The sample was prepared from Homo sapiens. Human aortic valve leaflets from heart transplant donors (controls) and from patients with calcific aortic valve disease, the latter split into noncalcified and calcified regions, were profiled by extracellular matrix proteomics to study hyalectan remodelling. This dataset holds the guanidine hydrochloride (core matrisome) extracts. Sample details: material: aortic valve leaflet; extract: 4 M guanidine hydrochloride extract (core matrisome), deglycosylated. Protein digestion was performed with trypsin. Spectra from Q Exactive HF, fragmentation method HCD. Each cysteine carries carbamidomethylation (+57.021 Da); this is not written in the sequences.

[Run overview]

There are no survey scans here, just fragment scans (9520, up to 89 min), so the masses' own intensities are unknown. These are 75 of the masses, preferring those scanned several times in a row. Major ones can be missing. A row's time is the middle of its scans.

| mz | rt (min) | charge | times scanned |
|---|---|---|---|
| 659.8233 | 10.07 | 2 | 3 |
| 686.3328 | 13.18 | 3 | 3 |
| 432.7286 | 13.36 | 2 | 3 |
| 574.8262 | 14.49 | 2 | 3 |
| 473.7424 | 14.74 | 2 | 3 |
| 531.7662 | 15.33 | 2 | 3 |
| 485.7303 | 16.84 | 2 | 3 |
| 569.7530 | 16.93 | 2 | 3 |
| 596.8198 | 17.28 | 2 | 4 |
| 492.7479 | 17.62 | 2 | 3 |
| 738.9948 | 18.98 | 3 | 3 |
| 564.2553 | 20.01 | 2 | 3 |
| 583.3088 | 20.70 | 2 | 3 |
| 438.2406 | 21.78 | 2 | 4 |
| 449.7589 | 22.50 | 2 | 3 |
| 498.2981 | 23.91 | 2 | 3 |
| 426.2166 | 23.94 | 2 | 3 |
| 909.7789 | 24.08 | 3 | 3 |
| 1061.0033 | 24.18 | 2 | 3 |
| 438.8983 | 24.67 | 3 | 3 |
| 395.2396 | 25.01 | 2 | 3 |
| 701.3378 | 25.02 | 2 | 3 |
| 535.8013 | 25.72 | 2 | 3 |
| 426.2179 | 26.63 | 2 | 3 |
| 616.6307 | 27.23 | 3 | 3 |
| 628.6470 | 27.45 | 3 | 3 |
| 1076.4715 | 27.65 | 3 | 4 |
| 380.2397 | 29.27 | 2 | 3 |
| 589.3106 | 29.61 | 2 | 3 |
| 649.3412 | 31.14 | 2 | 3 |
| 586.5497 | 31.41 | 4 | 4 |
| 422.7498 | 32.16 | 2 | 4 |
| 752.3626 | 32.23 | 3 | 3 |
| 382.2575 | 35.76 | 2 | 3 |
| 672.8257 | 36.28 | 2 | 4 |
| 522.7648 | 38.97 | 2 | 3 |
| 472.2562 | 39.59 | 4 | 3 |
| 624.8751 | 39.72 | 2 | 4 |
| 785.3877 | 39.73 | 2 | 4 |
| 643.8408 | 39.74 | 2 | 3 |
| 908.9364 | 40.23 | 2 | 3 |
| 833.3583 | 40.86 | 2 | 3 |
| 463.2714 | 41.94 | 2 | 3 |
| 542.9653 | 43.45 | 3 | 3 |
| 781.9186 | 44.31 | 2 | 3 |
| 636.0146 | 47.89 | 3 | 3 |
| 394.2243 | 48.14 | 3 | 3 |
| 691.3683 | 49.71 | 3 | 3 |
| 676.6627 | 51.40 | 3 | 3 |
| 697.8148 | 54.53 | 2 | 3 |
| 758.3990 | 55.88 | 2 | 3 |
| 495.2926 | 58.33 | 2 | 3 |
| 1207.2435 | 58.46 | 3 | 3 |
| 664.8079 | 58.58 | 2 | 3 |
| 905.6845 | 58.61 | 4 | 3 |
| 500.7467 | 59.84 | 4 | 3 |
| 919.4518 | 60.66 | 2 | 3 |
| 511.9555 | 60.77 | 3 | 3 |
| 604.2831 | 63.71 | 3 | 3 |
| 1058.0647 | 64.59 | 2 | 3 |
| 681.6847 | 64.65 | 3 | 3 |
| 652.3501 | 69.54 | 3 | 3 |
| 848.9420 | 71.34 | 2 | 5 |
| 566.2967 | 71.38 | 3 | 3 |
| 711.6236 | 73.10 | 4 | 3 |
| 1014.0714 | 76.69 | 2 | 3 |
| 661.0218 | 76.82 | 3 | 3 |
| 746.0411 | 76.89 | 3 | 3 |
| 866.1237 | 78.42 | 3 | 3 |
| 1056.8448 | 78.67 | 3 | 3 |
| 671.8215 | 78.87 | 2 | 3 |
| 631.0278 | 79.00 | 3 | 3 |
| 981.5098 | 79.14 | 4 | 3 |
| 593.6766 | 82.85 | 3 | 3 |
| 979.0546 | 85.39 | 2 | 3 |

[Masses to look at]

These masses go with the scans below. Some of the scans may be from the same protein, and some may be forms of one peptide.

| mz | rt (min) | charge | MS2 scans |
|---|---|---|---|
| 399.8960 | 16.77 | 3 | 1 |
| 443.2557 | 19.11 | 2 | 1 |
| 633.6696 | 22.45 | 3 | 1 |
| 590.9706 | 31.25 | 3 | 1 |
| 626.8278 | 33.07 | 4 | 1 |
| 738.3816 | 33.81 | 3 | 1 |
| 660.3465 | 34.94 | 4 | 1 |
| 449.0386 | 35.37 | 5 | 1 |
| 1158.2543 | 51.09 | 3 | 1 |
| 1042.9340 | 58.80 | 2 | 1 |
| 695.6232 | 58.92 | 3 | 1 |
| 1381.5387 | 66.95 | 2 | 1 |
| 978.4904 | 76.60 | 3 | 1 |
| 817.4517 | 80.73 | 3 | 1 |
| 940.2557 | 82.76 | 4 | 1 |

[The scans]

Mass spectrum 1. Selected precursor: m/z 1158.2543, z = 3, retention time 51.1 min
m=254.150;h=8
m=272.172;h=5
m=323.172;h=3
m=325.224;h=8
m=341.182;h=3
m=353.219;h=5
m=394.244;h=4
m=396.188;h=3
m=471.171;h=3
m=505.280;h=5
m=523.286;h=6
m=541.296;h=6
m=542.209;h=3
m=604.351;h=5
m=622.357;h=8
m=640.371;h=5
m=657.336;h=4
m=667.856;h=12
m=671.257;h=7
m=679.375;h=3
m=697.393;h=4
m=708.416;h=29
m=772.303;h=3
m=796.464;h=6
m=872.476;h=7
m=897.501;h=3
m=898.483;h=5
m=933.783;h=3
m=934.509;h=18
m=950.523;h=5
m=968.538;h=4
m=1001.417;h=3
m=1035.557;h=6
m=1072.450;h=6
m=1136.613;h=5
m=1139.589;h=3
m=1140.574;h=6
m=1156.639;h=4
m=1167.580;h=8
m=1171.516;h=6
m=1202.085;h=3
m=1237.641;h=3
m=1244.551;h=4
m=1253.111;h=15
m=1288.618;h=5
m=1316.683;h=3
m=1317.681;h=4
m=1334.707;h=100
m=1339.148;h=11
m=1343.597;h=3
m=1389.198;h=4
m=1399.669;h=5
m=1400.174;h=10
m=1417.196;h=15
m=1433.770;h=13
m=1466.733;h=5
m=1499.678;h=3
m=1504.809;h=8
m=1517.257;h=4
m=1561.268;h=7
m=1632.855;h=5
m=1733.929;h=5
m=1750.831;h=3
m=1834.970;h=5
Candidate: VGPVSTVGVTAPEDEAETTQAVPTTTPEPPNKPR
Certainty: near certain, 99%
Next best: -
Protein: Tenascin-X (TNXB, P22105)
Interpreted peaks: 254.150 is b3, 272.172 is y2, 325.224 is a4, 341.182 is internal-GPVS, 353.219 is b4, 471.171 is internal-PEDE, 523.286 is b6-H2O, 541.296 is b6, 542.209 is internal-PEDEA, 622.357 is b7-H2O, 640.371 is b7, 667.856 is y12²⁺, 671.257 is internal-PEDEAE, 679.375 is b8-H2O, 697.393 is b8, 708.416 is y6, 796.464 is b9, 897.501 is b10, 934.509 is y8, 950.523 is b11-H2O, 968.538 is b11, 1035.557 is y9, 1136.613 is y10, 1237.641 is y11, 1253.111 is y23²⁺, 1288.618 is y24²⁺, 1316.683 is y12-H2O, 1317.681 is y12-NH3, 1334.707 is y12, 1339.148 is y25²⁺, 1417.196 is y27²⁺, 1433.770 is y13, 1466.733 is y28²⁺, 1504.809 is y14, 1517.257 is y29²⁺, 1632.855 is y15, 1733.929 is y16, 1834.970 is y17

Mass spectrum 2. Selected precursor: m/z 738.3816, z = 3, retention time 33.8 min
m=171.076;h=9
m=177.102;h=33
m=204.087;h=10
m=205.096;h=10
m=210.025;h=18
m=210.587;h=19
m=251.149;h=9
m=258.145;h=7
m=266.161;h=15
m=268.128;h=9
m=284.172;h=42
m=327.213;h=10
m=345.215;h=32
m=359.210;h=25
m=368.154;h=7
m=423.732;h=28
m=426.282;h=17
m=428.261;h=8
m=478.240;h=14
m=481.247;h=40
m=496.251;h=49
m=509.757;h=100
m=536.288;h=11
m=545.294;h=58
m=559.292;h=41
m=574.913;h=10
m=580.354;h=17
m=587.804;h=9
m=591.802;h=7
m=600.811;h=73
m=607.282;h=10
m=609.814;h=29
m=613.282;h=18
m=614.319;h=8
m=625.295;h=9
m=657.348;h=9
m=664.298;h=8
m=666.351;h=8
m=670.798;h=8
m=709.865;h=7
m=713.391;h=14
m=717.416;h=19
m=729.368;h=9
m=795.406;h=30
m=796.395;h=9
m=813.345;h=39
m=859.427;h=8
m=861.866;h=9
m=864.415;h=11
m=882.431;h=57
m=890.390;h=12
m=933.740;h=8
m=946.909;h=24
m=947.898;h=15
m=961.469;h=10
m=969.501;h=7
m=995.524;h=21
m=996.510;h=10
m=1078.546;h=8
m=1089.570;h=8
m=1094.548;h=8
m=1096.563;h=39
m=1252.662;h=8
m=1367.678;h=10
Candidate: AVRVPGHEDGVTISGLEPDHK
Certainty: near certain, 99%
Next best: -
Protein: Tenascin-X (TNXB, P22105)
Interpreted peaks: 258.145 is internal-GVT, 266.161 is y2-H2O, 284.172 is y2, 327.213 is b3, 359.210 is b7²⁺, 423.732 is b8²⁺, 426.282 is b4, 478.240 is y4-H2O, 481.247 is b9²⁺, 496.251 is y4, 509.757 is b10²⁺, 559.292 is b11²⁺, 580.354 is b6, 600.811 is b12-H2O²⁺, 607.282 is y5-H2O, 609.814 is b12²⁺, 625.295 is y5, 657.348 is b13-H2O²⁺, 666.351 is b13²⁺, 709.865 is b14²⁺, 717.416 is b7, 795.406 is y7, 864.415 is y8-H2O, 882.431 is y8, 995.524 is y9, 1078.546 is y10-H2O, 1096.563 is y10, 1252.662 is y12, 1367.678 is y13

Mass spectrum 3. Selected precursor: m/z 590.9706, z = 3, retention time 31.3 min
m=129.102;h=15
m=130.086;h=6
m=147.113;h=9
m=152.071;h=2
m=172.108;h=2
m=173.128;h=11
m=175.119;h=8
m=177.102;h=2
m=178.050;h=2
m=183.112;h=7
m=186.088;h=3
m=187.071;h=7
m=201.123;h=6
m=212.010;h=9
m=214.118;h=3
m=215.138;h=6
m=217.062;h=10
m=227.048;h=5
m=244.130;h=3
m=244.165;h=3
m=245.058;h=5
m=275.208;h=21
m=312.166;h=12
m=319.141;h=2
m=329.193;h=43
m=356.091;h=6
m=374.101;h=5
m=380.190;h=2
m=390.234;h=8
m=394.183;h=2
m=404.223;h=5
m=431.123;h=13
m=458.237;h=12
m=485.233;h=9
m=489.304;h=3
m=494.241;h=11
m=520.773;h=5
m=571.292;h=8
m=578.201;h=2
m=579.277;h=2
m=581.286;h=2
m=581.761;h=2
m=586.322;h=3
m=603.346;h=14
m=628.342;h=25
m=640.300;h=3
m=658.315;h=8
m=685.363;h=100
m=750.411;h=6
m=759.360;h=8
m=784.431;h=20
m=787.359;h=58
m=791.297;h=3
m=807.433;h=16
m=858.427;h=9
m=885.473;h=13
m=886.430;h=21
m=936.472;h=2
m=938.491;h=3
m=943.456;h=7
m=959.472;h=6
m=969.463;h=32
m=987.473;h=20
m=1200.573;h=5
Candidate: VRGEESEVTVGGLEPGR
Certainty: near certain, 99%
Next best: -
Protein: Tenascin-X (TNXB, P22105)
Interpreted peaks: 173.128 is internal-VT-CO, 175.119 is y1, 183.112 is internal-VT-H2O, 187.071 is internal-GE, 201.123 is internal-VT, 214.118 is internal-VGG, 312.166 is y3-NH3, 329.193 is y3, 394.183 is b7²⁺, 458.237 is y4, 485.233 is b9-H2O²⁺, 494.241 is b9²⁺, 628.342 is y6, 640.300 is b6-H2O, 658.315 is b6, 685.363 is y7, 759.360 is a7, 784.431 is y8, 787.359 is b7, 858.427 is a8, 885.473 is y9, 886.430 is b8, 969.463 is b9-H2O, 987.473 is b9, 1200.573 is b12

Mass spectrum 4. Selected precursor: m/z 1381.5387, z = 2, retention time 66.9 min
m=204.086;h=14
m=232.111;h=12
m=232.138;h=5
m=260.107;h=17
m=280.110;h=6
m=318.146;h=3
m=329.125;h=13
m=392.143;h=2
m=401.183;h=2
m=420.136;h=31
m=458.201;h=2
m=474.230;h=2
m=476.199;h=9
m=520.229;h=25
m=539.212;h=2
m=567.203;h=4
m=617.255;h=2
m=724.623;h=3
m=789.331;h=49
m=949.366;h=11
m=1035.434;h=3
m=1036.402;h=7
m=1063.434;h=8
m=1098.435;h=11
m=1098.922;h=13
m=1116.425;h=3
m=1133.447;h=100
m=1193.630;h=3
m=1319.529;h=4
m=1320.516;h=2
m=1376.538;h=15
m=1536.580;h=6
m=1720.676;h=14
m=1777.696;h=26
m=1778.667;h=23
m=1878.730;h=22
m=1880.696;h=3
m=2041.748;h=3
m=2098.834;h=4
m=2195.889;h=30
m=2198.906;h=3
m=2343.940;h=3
Candidate: CVCFPGYTGPSCGWPSCPGDCQGR
Certainty: near certain, 99%
Next best: -
Protein: Tenascin-X (TNXB, P22105)
Interpreted peaks: 232.111 is a2, 232.138 is y2, 260.107 is b2, 318.146 is internal-PGY, 392.143 is a3, 420.136 is b3, 520.229 is y4, 539.212 is a4, 567.203 is b4, 617.255 is y5-H2O, 789.331 is y7, 949.366 is y8, 1036.402 is y9, 1098.435 is y20²⁺, 1116.425 is y10-NH3, 1133.447 is y10, 1319.529 is y11, 1376.538 is y12, 1536.580 is y13, 1720.676 is y15, 1777.696 is y16, 1878.730 is y17, 2098.834 is y19, 2195.889 is y20

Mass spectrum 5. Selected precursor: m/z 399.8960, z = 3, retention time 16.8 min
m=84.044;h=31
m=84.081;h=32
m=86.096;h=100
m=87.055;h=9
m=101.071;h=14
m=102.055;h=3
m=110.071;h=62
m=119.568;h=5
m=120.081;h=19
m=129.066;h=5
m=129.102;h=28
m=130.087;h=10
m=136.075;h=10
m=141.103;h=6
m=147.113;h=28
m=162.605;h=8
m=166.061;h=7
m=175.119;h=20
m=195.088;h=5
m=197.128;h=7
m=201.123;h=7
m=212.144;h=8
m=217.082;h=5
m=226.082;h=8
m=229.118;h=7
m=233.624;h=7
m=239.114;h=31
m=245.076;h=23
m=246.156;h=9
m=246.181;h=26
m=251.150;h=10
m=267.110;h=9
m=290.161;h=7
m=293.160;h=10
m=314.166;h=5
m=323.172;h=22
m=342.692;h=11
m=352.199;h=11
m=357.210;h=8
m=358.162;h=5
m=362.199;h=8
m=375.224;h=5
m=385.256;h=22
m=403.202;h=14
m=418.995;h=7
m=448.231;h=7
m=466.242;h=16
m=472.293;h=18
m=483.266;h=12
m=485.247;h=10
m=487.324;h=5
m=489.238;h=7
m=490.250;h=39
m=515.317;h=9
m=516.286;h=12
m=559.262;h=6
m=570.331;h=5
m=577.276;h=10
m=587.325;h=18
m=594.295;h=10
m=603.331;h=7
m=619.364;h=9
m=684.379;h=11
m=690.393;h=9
Candidate: IHEKAFSPLR
Certainty: near certain, 99%
Next best: -
Protein: Biglycan (BGN, P21810)
Interpreted peaks: 84.044 is E-H2O immonium, 84.081 is K-NH3 immonium, 86.096 is L/I immonium, 102.055 is E immonium, 110.071 is H immonium, 120.081 is F immonium, 175.119 is y1, 251.150 is b2, 290.161 is b5²⁺, 352.199 is a3, 362.199 is y9³⁺, 385.256 is y3, 466.242 is internal-HEKA, 472.293 is y4, 619.364 is y5, 690.393 is y6

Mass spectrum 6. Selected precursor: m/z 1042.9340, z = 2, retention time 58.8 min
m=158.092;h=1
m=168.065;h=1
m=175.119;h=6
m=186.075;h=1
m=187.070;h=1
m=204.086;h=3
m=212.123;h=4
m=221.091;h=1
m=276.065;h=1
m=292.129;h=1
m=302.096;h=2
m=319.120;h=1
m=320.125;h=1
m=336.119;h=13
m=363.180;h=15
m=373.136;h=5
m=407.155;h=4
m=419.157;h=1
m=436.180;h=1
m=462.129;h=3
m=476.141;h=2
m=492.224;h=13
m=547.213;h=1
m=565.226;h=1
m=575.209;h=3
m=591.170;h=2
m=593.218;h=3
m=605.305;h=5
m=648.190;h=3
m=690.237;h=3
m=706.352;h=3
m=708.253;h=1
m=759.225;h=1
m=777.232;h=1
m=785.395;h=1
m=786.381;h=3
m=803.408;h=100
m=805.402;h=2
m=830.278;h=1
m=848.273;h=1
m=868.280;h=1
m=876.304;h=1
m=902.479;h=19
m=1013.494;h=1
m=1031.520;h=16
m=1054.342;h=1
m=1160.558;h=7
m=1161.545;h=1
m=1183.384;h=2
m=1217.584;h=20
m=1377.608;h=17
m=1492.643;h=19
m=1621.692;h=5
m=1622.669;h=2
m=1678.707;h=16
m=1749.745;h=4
Candidate: DGYAGEDCGEEVPTIEGMR
Certainty: near certain, 99%
Next best: -
Protein: Tenascin-X (TNXB, P22105)
Interpreted peaks: 158.092 is y1-NH3, 175.119 is y1, 187.070 is internal-GE, 221.091 is internal-GY, 276.065 is internal-DC, 292.129 is internal-GYA, 302.096 is internal-GED, 336.119 is b3, 363.180 is y3, 373.136 is internal-AGED, 407.155 is b4, 462.129 is internal-GEDC, 476.141 is internal-CGEE, 492.224 is y4, 565.226 is a6, 575.209 is b6-H2O, 593.218 is b6, 605.305 is y5, 690.237 is b7-H2O, 706.352 is y6, 708.253 is b7, 785.395 is y7-H2O, 786.381 is y7-NH3, 803.408 is y7, 868.280 is b8, 902.479 is y8, 1013.494 is y9-H2O, 1031.520 is y9, 1054.342 is b10, 1160.558 is y10, 1183.384 is b11, 1217.584 is y11, 1377.608 is y12, 1492.643 is y13, 1621.692 is y14, 1678.707 is y15, 1749.745 is y16

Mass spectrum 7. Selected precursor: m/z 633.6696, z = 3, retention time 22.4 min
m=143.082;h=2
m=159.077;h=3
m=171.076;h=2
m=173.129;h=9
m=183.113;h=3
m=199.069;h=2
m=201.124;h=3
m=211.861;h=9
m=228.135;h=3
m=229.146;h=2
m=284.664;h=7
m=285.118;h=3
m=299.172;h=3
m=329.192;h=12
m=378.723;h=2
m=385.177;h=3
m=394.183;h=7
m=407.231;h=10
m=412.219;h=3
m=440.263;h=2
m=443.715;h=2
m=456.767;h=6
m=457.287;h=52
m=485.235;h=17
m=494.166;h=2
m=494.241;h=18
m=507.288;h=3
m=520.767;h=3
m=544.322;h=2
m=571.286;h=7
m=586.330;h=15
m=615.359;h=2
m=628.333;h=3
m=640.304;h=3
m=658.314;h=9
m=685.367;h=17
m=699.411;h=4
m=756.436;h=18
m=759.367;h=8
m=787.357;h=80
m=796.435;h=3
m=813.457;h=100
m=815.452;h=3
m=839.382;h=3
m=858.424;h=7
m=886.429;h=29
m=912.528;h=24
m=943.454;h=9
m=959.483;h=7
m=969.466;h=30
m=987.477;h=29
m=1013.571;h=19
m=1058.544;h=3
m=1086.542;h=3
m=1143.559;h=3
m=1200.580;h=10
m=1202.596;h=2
Against scan 3, the neutral mass is about 128.10 Da heavier. The peaks in common include that scan's b6, b7, b7²⁺, b8, b9, b9²⁺ and b12. Moved by the same mass: that scan's y3 to 457.287 (y4 here), y4 to 586.330 (y5 here), y6 to 756.436 (y7 here), y7 to 813.457 (y8 here), y8 to 912.528 (y9 here).
Candidate: VRGEESEVTVGGLEPGRK
Certainty: very likely, 95%
Next best: -
Protein: Tenascin-X (TNXB, P22105)
Interpreted peaks: 173.129 is internal-VT-CO, 183.113 is internal-VT-H2O, 201.124 is internal-VT, 228.135 is internal-GGL, 229.146 is y4²⁺, 284.664 is y5-H2O²⁺, 378.723 is y7²⁺, 385.177 is b7-H2O²⁺, 394.183 is b7²⁺, 407.231 is y8²⁺, 440.263 is y4-NH3, 443.715 is b8²⁺, 456.767 is y9²⁺, 457.287 is y4, 485.235 is b9-H2O²⁺, 494.241 is b9²⁺, 507.288 is y10²⁺, 571.286 is b5, 586.330 is y5, 640.304 is b6-H2O, 658.314 is b6, 699.411 is y6, 756.436 is y7, 759.367 is a7, 787.357 is b7, 796.435 is y8-NH3, 813.457 is y8, 886.429 is b8, 912.528 is y9, 959.483 is a9, 969.466 is b9-H2O, 987.477 is b9, 1013.571 is y10, 1058.544 is a10, 1086.542 is b10, 1143.559 is b11, 1200.580 is b12

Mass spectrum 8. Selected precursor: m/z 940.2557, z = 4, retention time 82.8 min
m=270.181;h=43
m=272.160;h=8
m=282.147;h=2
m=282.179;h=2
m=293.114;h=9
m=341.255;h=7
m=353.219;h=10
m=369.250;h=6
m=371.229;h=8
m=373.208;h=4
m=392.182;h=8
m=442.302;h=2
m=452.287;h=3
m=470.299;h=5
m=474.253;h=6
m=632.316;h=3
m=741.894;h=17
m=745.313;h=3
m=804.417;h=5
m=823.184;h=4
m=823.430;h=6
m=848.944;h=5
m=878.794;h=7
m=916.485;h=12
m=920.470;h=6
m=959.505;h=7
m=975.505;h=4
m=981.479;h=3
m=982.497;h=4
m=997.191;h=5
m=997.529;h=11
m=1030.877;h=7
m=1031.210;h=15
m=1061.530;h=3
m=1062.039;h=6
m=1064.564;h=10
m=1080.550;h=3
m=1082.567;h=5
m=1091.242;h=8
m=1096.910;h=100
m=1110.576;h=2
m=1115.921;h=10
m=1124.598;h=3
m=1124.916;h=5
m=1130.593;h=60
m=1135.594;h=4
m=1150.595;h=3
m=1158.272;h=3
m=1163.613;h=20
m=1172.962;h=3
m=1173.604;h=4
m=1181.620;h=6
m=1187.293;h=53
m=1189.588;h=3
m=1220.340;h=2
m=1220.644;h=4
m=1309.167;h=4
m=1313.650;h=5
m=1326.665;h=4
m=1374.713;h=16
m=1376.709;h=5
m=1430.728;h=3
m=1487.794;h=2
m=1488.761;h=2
Candidate: VVAVTPTTLELGWLRPQAEVDRFVVSYVSAGNQR
Certainty: near certain, 99%
Next best: -
Protein: Tenascin-X (TNXB, P22105)
Interpreted peaks: 270.181 is b3, 272.160 is internal-AVT, 341.255 is a4, 369.250 is b4, 371.229 is internal-VAVT, 442.302 is a5, 452.287 is b5-H2O, 470.299 is b5, 632.316 is y6, 741.894 is y13²⁺, 848.944 is y15²⁺, 878.794 is y23³⁺, 916.485 is y24³⁺, 959.505 is y25³⁺, 981.479 is y9, 997.191 is y26³⁺, 997.529 is y26³⁺ iso1, 1030.877 is y27³⁺, 1031.210 is y27³⁺ iso1, 1061.530 is y19²⁺, 1062.039 is y19²⁺ iso1, 1064.564 is y28³⁺, 1080.550 is y10, 1096.910 is y29³⁺, 1130.593 is y30³⁺, 1163.613 is y31³⁺, 1187.293 is y32³⁺, 1309.167 is y23-NH3²⁺, 1326.665 is y12
Likely also present: EYVLPSFEVIVEPTEK, charge 2, m/z 939.99; its peaks: 293.114 is b2, 392.182 is b3, 474.253 is y4, 1374.713 is y12, 1487.794 is y13

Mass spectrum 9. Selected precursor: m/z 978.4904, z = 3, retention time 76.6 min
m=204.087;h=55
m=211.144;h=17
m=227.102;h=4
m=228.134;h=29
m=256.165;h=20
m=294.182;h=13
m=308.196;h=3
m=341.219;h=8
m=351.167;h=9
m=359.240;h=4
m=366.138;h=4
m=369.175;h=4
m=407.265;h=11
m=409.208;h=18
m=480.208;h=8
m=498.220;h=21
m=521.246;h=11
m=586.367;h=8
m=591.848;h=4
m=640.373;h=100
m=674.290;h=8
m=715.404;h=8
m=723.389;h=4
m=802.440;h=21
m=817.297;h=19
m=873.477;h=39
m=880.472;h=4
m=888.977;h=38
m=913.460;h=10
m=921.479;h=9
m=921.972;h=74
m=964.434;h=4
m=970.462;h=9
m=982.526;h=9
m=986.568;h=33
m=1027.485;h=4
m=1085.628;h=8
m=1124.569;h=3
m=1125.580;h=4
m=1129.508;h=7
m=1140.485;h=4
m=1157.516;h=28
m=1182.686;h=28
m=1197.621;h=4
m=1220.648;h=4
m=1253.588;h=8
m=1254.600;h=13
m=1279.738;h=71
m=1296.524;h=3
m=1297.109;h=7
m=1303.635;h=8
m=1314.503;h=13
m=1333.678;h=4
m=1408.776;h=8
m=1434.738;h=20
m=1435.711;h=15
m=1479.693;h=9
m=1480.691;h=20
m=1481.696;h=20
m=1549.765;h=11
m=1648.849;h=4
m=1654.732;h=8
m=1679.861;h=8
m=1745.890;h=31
Candidate: INLPPSTGCGCPP(+15.99)GTEPPVLASEVQALR
Certainty: likely, 70%
Next best: something unlisted [long shot, 30%]
Protein: Tenascin-X (TNXB, P22105), if the peptide is right
Interpreted peaks: 211.144 is internal-LP, 227.102 is internal-EP, 228.134 is b2, 294.182 is internal-PPV, 308.196 is internal-LPP, 341.219 is b3, 359.240 is y3, 369.175 is internal-PP(+15.99)GT, 407.265 is internal-PPVL, 498.220 is internal-PP(+15.99)GTE, 586.367 is y5, 591.848 is y11²⁺, 640.373 is y12²⁺, 715.404 is y6, 802.440 is y7, 873.477 is y8, 880.472 is y17-NH3²⁺, 888.977 is y17²⁺, 986.568 is y9, 1085.628 is y10, 1129.508 is a11, 1140.485 is b11-NH3, 1157.516 is b11, 1182.686 is y11, 1279.738 is y12, 1297.109 is y25²⁺, 1408.776 is y13, 1654.732 is b16

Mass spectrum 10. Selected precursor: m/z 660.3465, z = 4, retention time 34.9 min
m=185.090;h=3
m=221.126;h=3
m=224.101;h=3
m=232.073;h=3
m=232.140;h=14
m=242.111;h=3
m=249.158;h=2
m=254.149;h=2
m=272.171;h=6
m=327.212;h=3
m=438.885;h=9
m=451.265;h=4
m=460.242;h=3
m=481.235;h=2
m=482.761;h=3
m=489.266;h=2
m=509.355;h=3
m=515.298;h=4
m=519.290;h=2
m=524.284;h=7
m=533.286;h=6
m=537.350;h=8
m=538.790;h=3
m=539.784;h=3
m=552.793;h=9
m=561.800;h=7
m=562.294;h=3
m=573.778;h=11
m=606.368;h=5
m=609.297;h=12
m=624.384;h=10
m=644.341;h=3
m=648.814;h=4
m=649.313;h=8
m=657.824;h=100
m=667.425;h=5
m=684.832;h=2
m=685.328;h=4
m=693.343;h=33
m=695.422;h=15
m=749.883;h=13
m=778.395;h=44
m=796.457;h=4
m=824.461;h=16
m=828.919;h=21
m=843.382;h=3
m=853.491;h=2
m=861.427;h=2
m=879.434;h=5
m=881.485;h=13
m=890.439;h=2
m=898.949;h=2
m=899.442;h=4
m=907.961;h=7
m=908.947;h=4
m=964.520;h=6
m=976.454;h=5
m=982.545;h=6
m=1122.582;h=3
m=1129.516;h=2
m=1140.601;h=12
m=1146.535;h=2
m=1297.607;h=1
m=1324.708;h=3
Candidate: RLGPLSAEGTTGLAPAGQTSEESRPR
Certainty: near certain, 99%
Next best: -
Protein: Tenascin-X (TNXB, P22105) (or a close relative)
Interpreted peaks: 272.171 is y2, 327.212 is b3, 438.885 is y12³⁺, 481.235 is y8²⁺, 482.761 is b10-H2O²⁺, 509.355 is a5, 515.298 is y4, 533.286 is b11-H2O²⁺, 537.350 is b5, 561.800 is b12-H2O²⁺, 562.294 is b12-NH3²⁺, 573.778 is y10²⁺, 606.368 is b6-H2O, 609.297 is y11²⁺, 624.384 is b6, 644.341 is y5, 648.814 is y12-H2O²⁺, 649.313 is y12-NH3²⁺, 657.824 is y12²⁺, 667.425 is a7, 684.832 is y13-NH3²⁺, 693.343 is y13²⁺, 695.422 is b7, 749.883 is y14²⁺, 778.395 is y15²⁺, 824.461 is b8, 828.919 is y16²⁺, 853.491 is a9, 879.434 is y17²⁺, 881.485 is b9, 898.949 is y18-H2O²⁺, 899.442 is y18-NH3²⁺, 907.961 is y18²⁺, 964.520 is b10-H2O, 1122.582 is b12-H2O, 1129.516 is y10-NH3, 1140.601 is b12, 1146.535 is y10, 1297.607 is y12-NH3, 1324.708 is b14

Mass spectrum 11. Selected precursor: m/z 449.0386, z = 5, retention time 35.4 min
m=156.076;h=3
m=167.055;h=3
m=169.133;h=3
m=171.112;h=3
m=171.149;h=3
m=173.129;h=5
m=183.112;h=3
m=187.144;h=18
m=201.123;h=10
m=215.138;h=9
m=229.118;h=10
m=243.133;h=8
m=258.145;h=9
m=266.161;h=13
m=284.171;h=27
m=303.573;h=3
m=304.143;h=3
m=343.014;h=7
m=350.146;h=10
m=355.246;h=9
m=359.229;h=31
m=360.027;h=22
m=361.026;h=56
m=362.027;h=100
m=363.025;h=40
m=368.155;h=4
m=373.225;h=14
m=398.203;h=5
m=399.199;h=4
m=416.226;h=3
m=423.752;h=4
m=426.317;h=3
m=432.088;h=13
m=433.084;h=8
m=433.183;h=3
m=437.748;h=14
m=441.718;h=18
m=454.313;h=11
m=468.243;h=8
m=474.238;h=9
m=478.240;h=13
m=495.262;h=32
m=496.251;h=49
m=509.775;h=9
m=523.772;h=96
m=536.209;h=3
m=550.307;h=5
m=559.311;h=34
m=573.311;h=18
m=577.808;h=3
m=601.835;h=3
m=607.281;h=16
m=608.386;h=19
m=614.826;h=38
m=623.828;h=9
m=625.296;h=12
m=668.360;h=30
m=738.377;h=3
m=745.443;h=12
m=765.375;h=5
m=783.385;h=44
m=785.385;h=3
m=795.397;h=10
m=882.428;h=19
Candidate: VVRVPGHEDGVTISGLEPDHK
Certainty: near certain, 99%
Next best: -
Protein: Tenascin-X (TNXB, P22105)
Interpreted peaks: 171.112 is internal-GL, 171.149 is a2, 173.129 is internal-VT-CO, 183.112 is internal-VT-H2O, 187.144 is internal-TI-CO, 201.123 is internal-VT, 215.138 is internal-TI, 243.133 is internal-LE, 258.145 is internal-GVT, 266.161 is y2-H2O, 284.171 is y2, 304.143 is y5-H2O²⁺, 350.146 is internal-PDH, 355.246 is b3, 373.225 is b7²⁺, 398.203 is y7²⁺, 399.199 is y3, 416.226 is b12³⁺, 426.317 is a4, 437.748 is b8²⁺, 441.718 is y8²⁺, 454.313 is b4, 478.240 is y4-H2O, 495.262 is b9²⁺, 496.251 is y4, 523.772 is b10²⁺, 536.209 is internal-PGHED, 573.311 is b11²⁺, 607.281 is y5-H2O, 608.386 is b6, 614.826 is b12-H2O²⁺, 623.828 is b12²⁺, 625.296 is y5, 738.377 is y6, 745.443 is b7, 795.397 is y7, 882.428 is y8

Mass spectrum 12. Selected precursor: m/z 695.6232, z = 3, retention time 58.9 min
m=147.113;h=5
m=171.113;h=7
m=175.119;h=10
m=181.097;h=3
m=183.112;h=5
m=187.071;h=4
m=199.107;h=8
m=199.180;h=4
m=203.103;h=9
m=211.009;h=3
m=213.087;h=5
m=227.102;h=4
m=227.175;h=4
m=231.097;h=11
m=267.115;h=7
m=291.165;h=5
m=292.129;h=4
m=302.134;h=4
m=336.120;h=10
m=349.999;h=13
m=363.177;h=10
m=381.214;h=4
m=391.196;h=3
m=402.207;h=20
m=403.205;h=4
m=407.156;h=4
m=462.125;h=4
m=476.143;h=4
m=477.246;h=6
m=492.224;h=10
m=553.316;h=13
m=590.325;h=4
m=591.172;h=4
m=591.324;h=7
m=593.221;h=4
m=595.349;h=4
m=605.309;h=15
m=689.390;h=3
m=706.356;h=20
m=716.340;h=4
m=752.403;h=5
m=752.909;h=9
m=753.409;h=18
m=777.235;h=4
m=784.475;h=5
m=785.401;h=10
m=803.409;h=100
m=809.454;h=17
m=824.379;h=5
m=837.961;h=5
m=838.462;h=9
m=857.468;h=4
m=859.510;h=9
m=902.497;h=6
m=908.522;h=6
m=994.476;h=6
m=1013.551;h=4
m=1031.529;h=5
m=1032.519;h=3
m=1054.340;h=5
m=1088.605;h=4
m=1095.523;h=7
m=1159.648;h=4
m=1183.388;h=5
The same neutral mass as scan 6, at another charge and at about the same time. Shared peaks include that scan's b10, b11, y1, y4, y5, y6, y7 and y9.
Candidate: DGYAGEDCGEEVPTIEGMR
Certainty: near certain, 99%
Next best: -
Protein: Tenascin-X (TNXB, P22105)
Interpreted peaks: 171.113 is internal-PT-CO, 175.119 is y1, 181.097 is internal-PT-H2O, 187.071 is internal-GE, 199.107 is internal-PT, 292.129 is internal-GYA, 336.120 is b3, 402.207 is y7²⁺, 407.156 is b4, 476.143 is internal-CGEE, 492.224 is y4, 593.221 is b6, 605.309 is y5, 706.356 is y6, 785.401 is y7-H2O, 803.409 is y7, 1031.529 is y9, 1054.340 is b10, 1183.388 is b11

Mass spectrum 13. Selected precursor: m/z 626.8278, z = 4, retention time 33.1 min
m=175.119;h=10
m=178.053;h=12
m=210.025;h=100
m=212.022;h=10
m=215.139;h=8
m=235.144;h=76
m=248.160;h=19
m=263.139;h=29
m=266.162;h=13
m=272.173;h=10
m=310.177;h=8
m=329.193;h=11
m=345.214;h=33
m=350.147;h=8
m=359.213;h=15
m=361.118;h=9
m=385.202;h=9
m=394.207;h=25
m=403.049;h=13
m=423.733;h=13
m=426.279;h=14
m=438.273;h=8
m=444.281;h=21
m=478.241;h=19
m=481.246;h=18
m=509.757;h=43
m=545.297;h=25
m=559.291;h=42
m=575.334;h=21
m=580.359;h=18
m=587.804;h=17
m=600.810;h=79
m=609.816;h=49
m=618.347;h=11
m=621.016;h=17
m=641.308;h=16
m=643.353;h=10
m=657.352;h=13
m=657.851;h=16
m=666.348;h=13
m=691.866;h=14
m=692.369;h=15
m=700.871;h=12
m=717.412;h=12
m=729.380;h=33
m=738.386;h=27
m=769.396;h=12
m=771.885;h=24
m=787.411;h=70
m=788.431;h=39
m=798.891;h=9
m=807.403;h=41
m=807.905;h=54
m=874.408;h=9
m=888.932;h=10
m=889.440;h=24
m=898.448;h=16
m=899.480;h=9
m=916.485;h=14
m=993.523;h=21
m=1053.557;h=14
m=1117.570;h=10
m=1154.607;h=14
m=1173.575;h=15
Compared with scan 2, the neutral mass is about 291.16 Da heavier. Recurring here: scan 2's b7, b7²⁺, b8²⁺, b9²⁺, b10²⁺, b11²⁺, b12²⁺ and b13²⁺. Moved by the same mass: scan 2's y2 to 575.334 (y4 here), y4 to 787.411 (y6 here), y8 to 1173.575 (y10 here).
Candidate: AVRVPGHEDGVTISGLEPDHKYK
Certainty: near certain, 99%
Next best: -
Protein: Tenascin-X (TNXB, P22105)
Interpreted peaks: 215.139 is internal-TI, 263.139 is y6³⁺, 266.162 is internal-HK, 310.177 is y2, 350.147 is internal-PDH, 359.213 is b7²⁺, 385.202 is y6-H2O²⁺, 394.207 is y6²⁺, 423.733 is b8²⁺, 426.279 is b4, 438.273 is y3, 478.241 is internal-PDHK, 481.246 is b9²⁺, 509.757 is b10²⁺, 559.291 is b11²⁺, 575.334 is y4, 580.359 is b6, 600.810 is b12-H2O²⁺, 609.816 is b12²⁺, 641.308 is internal-PDHKY, 657.352 is b13-H2O²⁺, 657.851 is b13-NH3²⁺, 666.348 is b13²⁺, 700.871 is b14-H2O²⁺, 717.412 is b7, 729.380 is b15-H2O²⁺, 738.386 is b15²⁺, 769.396 is y6-H2O, 787.411 is y6, 898.448 is y7-H2O, 1117.570 is b11, 1173.575 is y10

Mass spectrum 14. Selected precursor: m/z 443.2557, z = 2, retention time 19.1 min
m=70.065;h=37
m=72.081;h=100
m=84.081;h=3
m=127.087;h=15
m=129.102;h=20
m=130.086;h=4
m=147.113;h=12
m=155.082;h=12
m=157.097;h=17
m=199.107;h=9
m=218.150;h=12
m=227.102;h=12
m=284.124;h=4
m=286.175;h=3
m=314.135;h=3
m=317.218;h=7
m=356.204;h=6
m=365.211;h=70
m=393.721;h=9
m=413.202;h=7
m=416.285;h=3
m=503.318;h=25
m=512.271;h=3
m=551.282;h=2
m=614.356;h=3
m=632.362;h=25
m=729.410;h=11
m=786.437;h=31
Candidate: VGPESVVAK
Certainty: near certain, 99%
Next best: -
Protein: Tenascin-X (TNXB, P22105)
Interpreted peaks: 70.065 is P immonium, 72.081 is V immonium, 84.081 is K-NH3 immonium, 127.087 is internal-GP-CO, 129.102 is a2, 130.086 is y1-NH3, 147.113 is y1, 155.082 is internal-GP, 157.097 is b2, 199.107 is internal-PE-CO, 218.150 is y2, 227.102 is internal-PE, 284.124 is internal-GPE, 286.175 is internal-SVV, 314.135 is internal-PES, 317.218 is y3, 356.204 is y7-H2O²⁺, 365.211 is y7²⁺, 393.721 is y8²⁺, 413.202 is internal-PESV, 416.285 is y4, 503.318 is y5, 512.271 is internal-PESVV, 551.282 is b6-H2O, 614.356 is y6-H2O, 632.362 is y6, 729.410 is y7, 786.437 is y8

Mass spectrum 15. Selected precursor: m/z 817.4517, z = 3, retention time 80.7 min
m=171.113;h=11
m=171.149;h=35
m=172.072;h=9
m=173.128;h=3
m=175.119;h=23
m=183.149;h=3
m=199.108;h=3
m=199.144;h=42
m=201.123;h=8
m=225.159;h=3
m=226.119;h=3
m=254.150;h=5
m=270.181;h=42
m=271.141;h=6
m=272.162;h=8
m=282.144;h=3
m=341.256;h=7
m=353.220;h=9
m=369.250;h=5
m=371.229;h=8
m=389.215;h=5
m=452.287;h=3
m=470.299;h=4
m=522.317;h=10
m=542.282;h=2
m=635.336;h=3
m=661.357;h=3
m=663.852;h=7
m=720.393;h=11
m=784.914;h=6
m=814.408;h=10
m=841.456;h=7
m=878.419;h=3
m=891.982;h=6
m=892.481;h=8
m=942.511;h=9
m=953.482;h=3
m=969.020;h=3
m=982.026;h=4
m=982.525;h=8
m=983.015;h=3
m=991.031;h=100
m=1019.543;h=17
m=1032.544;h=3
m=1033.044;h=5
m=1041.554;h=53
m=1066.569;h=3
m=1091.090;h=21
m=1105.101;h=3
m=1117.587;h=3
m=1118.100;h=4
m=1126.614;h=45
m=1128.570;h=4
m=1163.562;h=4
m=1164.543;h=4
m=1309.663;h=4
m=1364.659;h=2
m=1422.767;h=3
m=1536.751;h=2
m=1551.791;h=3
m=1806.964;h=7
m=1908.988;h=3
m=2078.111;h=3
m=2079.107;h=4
Compared with scan 8, the neutral mass is about 1307.66 Da lighter. The peaks in common include that scan's b3, b4 and b5.
Candidate: VVAVTPTTLELGWLRPQAEVDR
Certainty: near certain, 99%
Next best: -
Protein: Tenascin-X (TNXB, P22105)
Interpreted peaks: 171.113 is internal-VA, 171.149 is a2, 173.128 is internal-VT-CO, 175.119 is y1, 199.108 is internal-TP, 199.144 is b2, 201.123 is internal-VT, 226.119 is internal-PQ, 254.150 is internal-AVT-H2O, 270.181 is b3, 272.162 is internal-AVT, 341.256 is a4, 369.250 is b4, 371.229 is internal-VAVT, 389.215 is y3, 452.287 is b5-H2O, 470.299 is b5, 542.282 is internal-PTTLE, 635.336 is y10²⁺, 663.852 is y11²⁺, 720.393 is y12²⁺, 784.914 is y13²⁺, 814.408 is y7, 841.456 is y14²⁺, 891.982 is y15²⁺, 892.481 is y15²⁺ iso1, 942.511 is y16²⁺, 953.482 is y8-NH3, 982.026 is y17-H2O²⁺, 982.525 is y17-NH3²⁺, 991.031 is y17²⁺, 1032.544 is y18-H2O²⁺, 1033.044 is y18-NH3²⁺, 1041.554 is y18²⁺, 1066.569 is y9-NH3, 1091.090 is y19²⁺, 1118.100 is y20-NH3²⁺, 1126.614 is y20²⁺, 1309.663 is y11-NH3, 1551.791 is y13-NH3

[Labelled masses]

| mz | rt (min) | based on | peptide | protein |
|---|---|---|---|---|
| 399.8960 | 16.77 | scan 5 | IHEKAFSPLR | BGN |
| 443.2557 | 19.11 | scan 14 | VGPESVVAK | TNXB |
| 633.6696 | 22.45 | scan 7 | VRGEESEVTVGGLEPGRK | TNXB |
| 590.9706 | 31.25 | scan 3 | VRGEESEVTVGGLEPGR | TNXB |
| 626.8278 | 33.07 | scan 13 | AVRVPGHEDGVTISGLEPDHKYK | TNXB |
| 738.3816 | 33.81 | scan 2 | AVRVPGHEDGVTISGLEPDHK | TNXB |
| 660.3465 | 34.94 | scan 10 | RLGPLSAEGTTGLAPAGQTSEESRPR | TNXB (or a close relative) |
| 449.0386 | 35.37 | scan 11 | VVRVPGHEDGVTISGLEPDHK | TNXB |
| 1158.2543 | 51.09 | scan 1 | VGPVSTVGVTAPEDEAETTQAVPTTTPEPPNKPR | TNXB |
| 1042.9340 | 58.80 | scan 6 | DGYAGEDCGEEVPTIEGMR | TNXB |
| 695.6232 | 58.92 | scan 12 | DGYAGEDCGEEVPTIEGMR | TNXB |
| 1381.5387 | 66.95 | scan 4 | CVCFPGYTGPSCGWPSCPGDCQGR | TNXB |
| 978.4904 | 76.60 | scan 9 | INLPPSTGCGCPP(+15.99)GTEPPVLASEVQALR (uncertain) | TNXB, if the peptide is right |
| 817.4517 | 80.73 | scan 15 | VVAVTPTTLELGWLRPQAEVDR | TNXB |
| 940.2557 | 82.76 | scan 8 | VVAVTPTTLELGWLRPQAEVDRFVVSYVSAGNQR | TNXB |

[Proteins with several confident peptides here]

- Scans 1, 2, 3, 4, 6, 7, 8, 10, 11, 12, 13, 14 and 15: 12 peptides of Tenascin-X (TNXB, P22105). These scans cover residues 202-225, 738-756, 848-881, 1338-1346, 2237-2259, 2782-2799, 2813-2846, 2887-2907 and 3632-3657 of its 4244 residues. 1 of the peptides could also come from a close relative. Scan 9 may belong here too.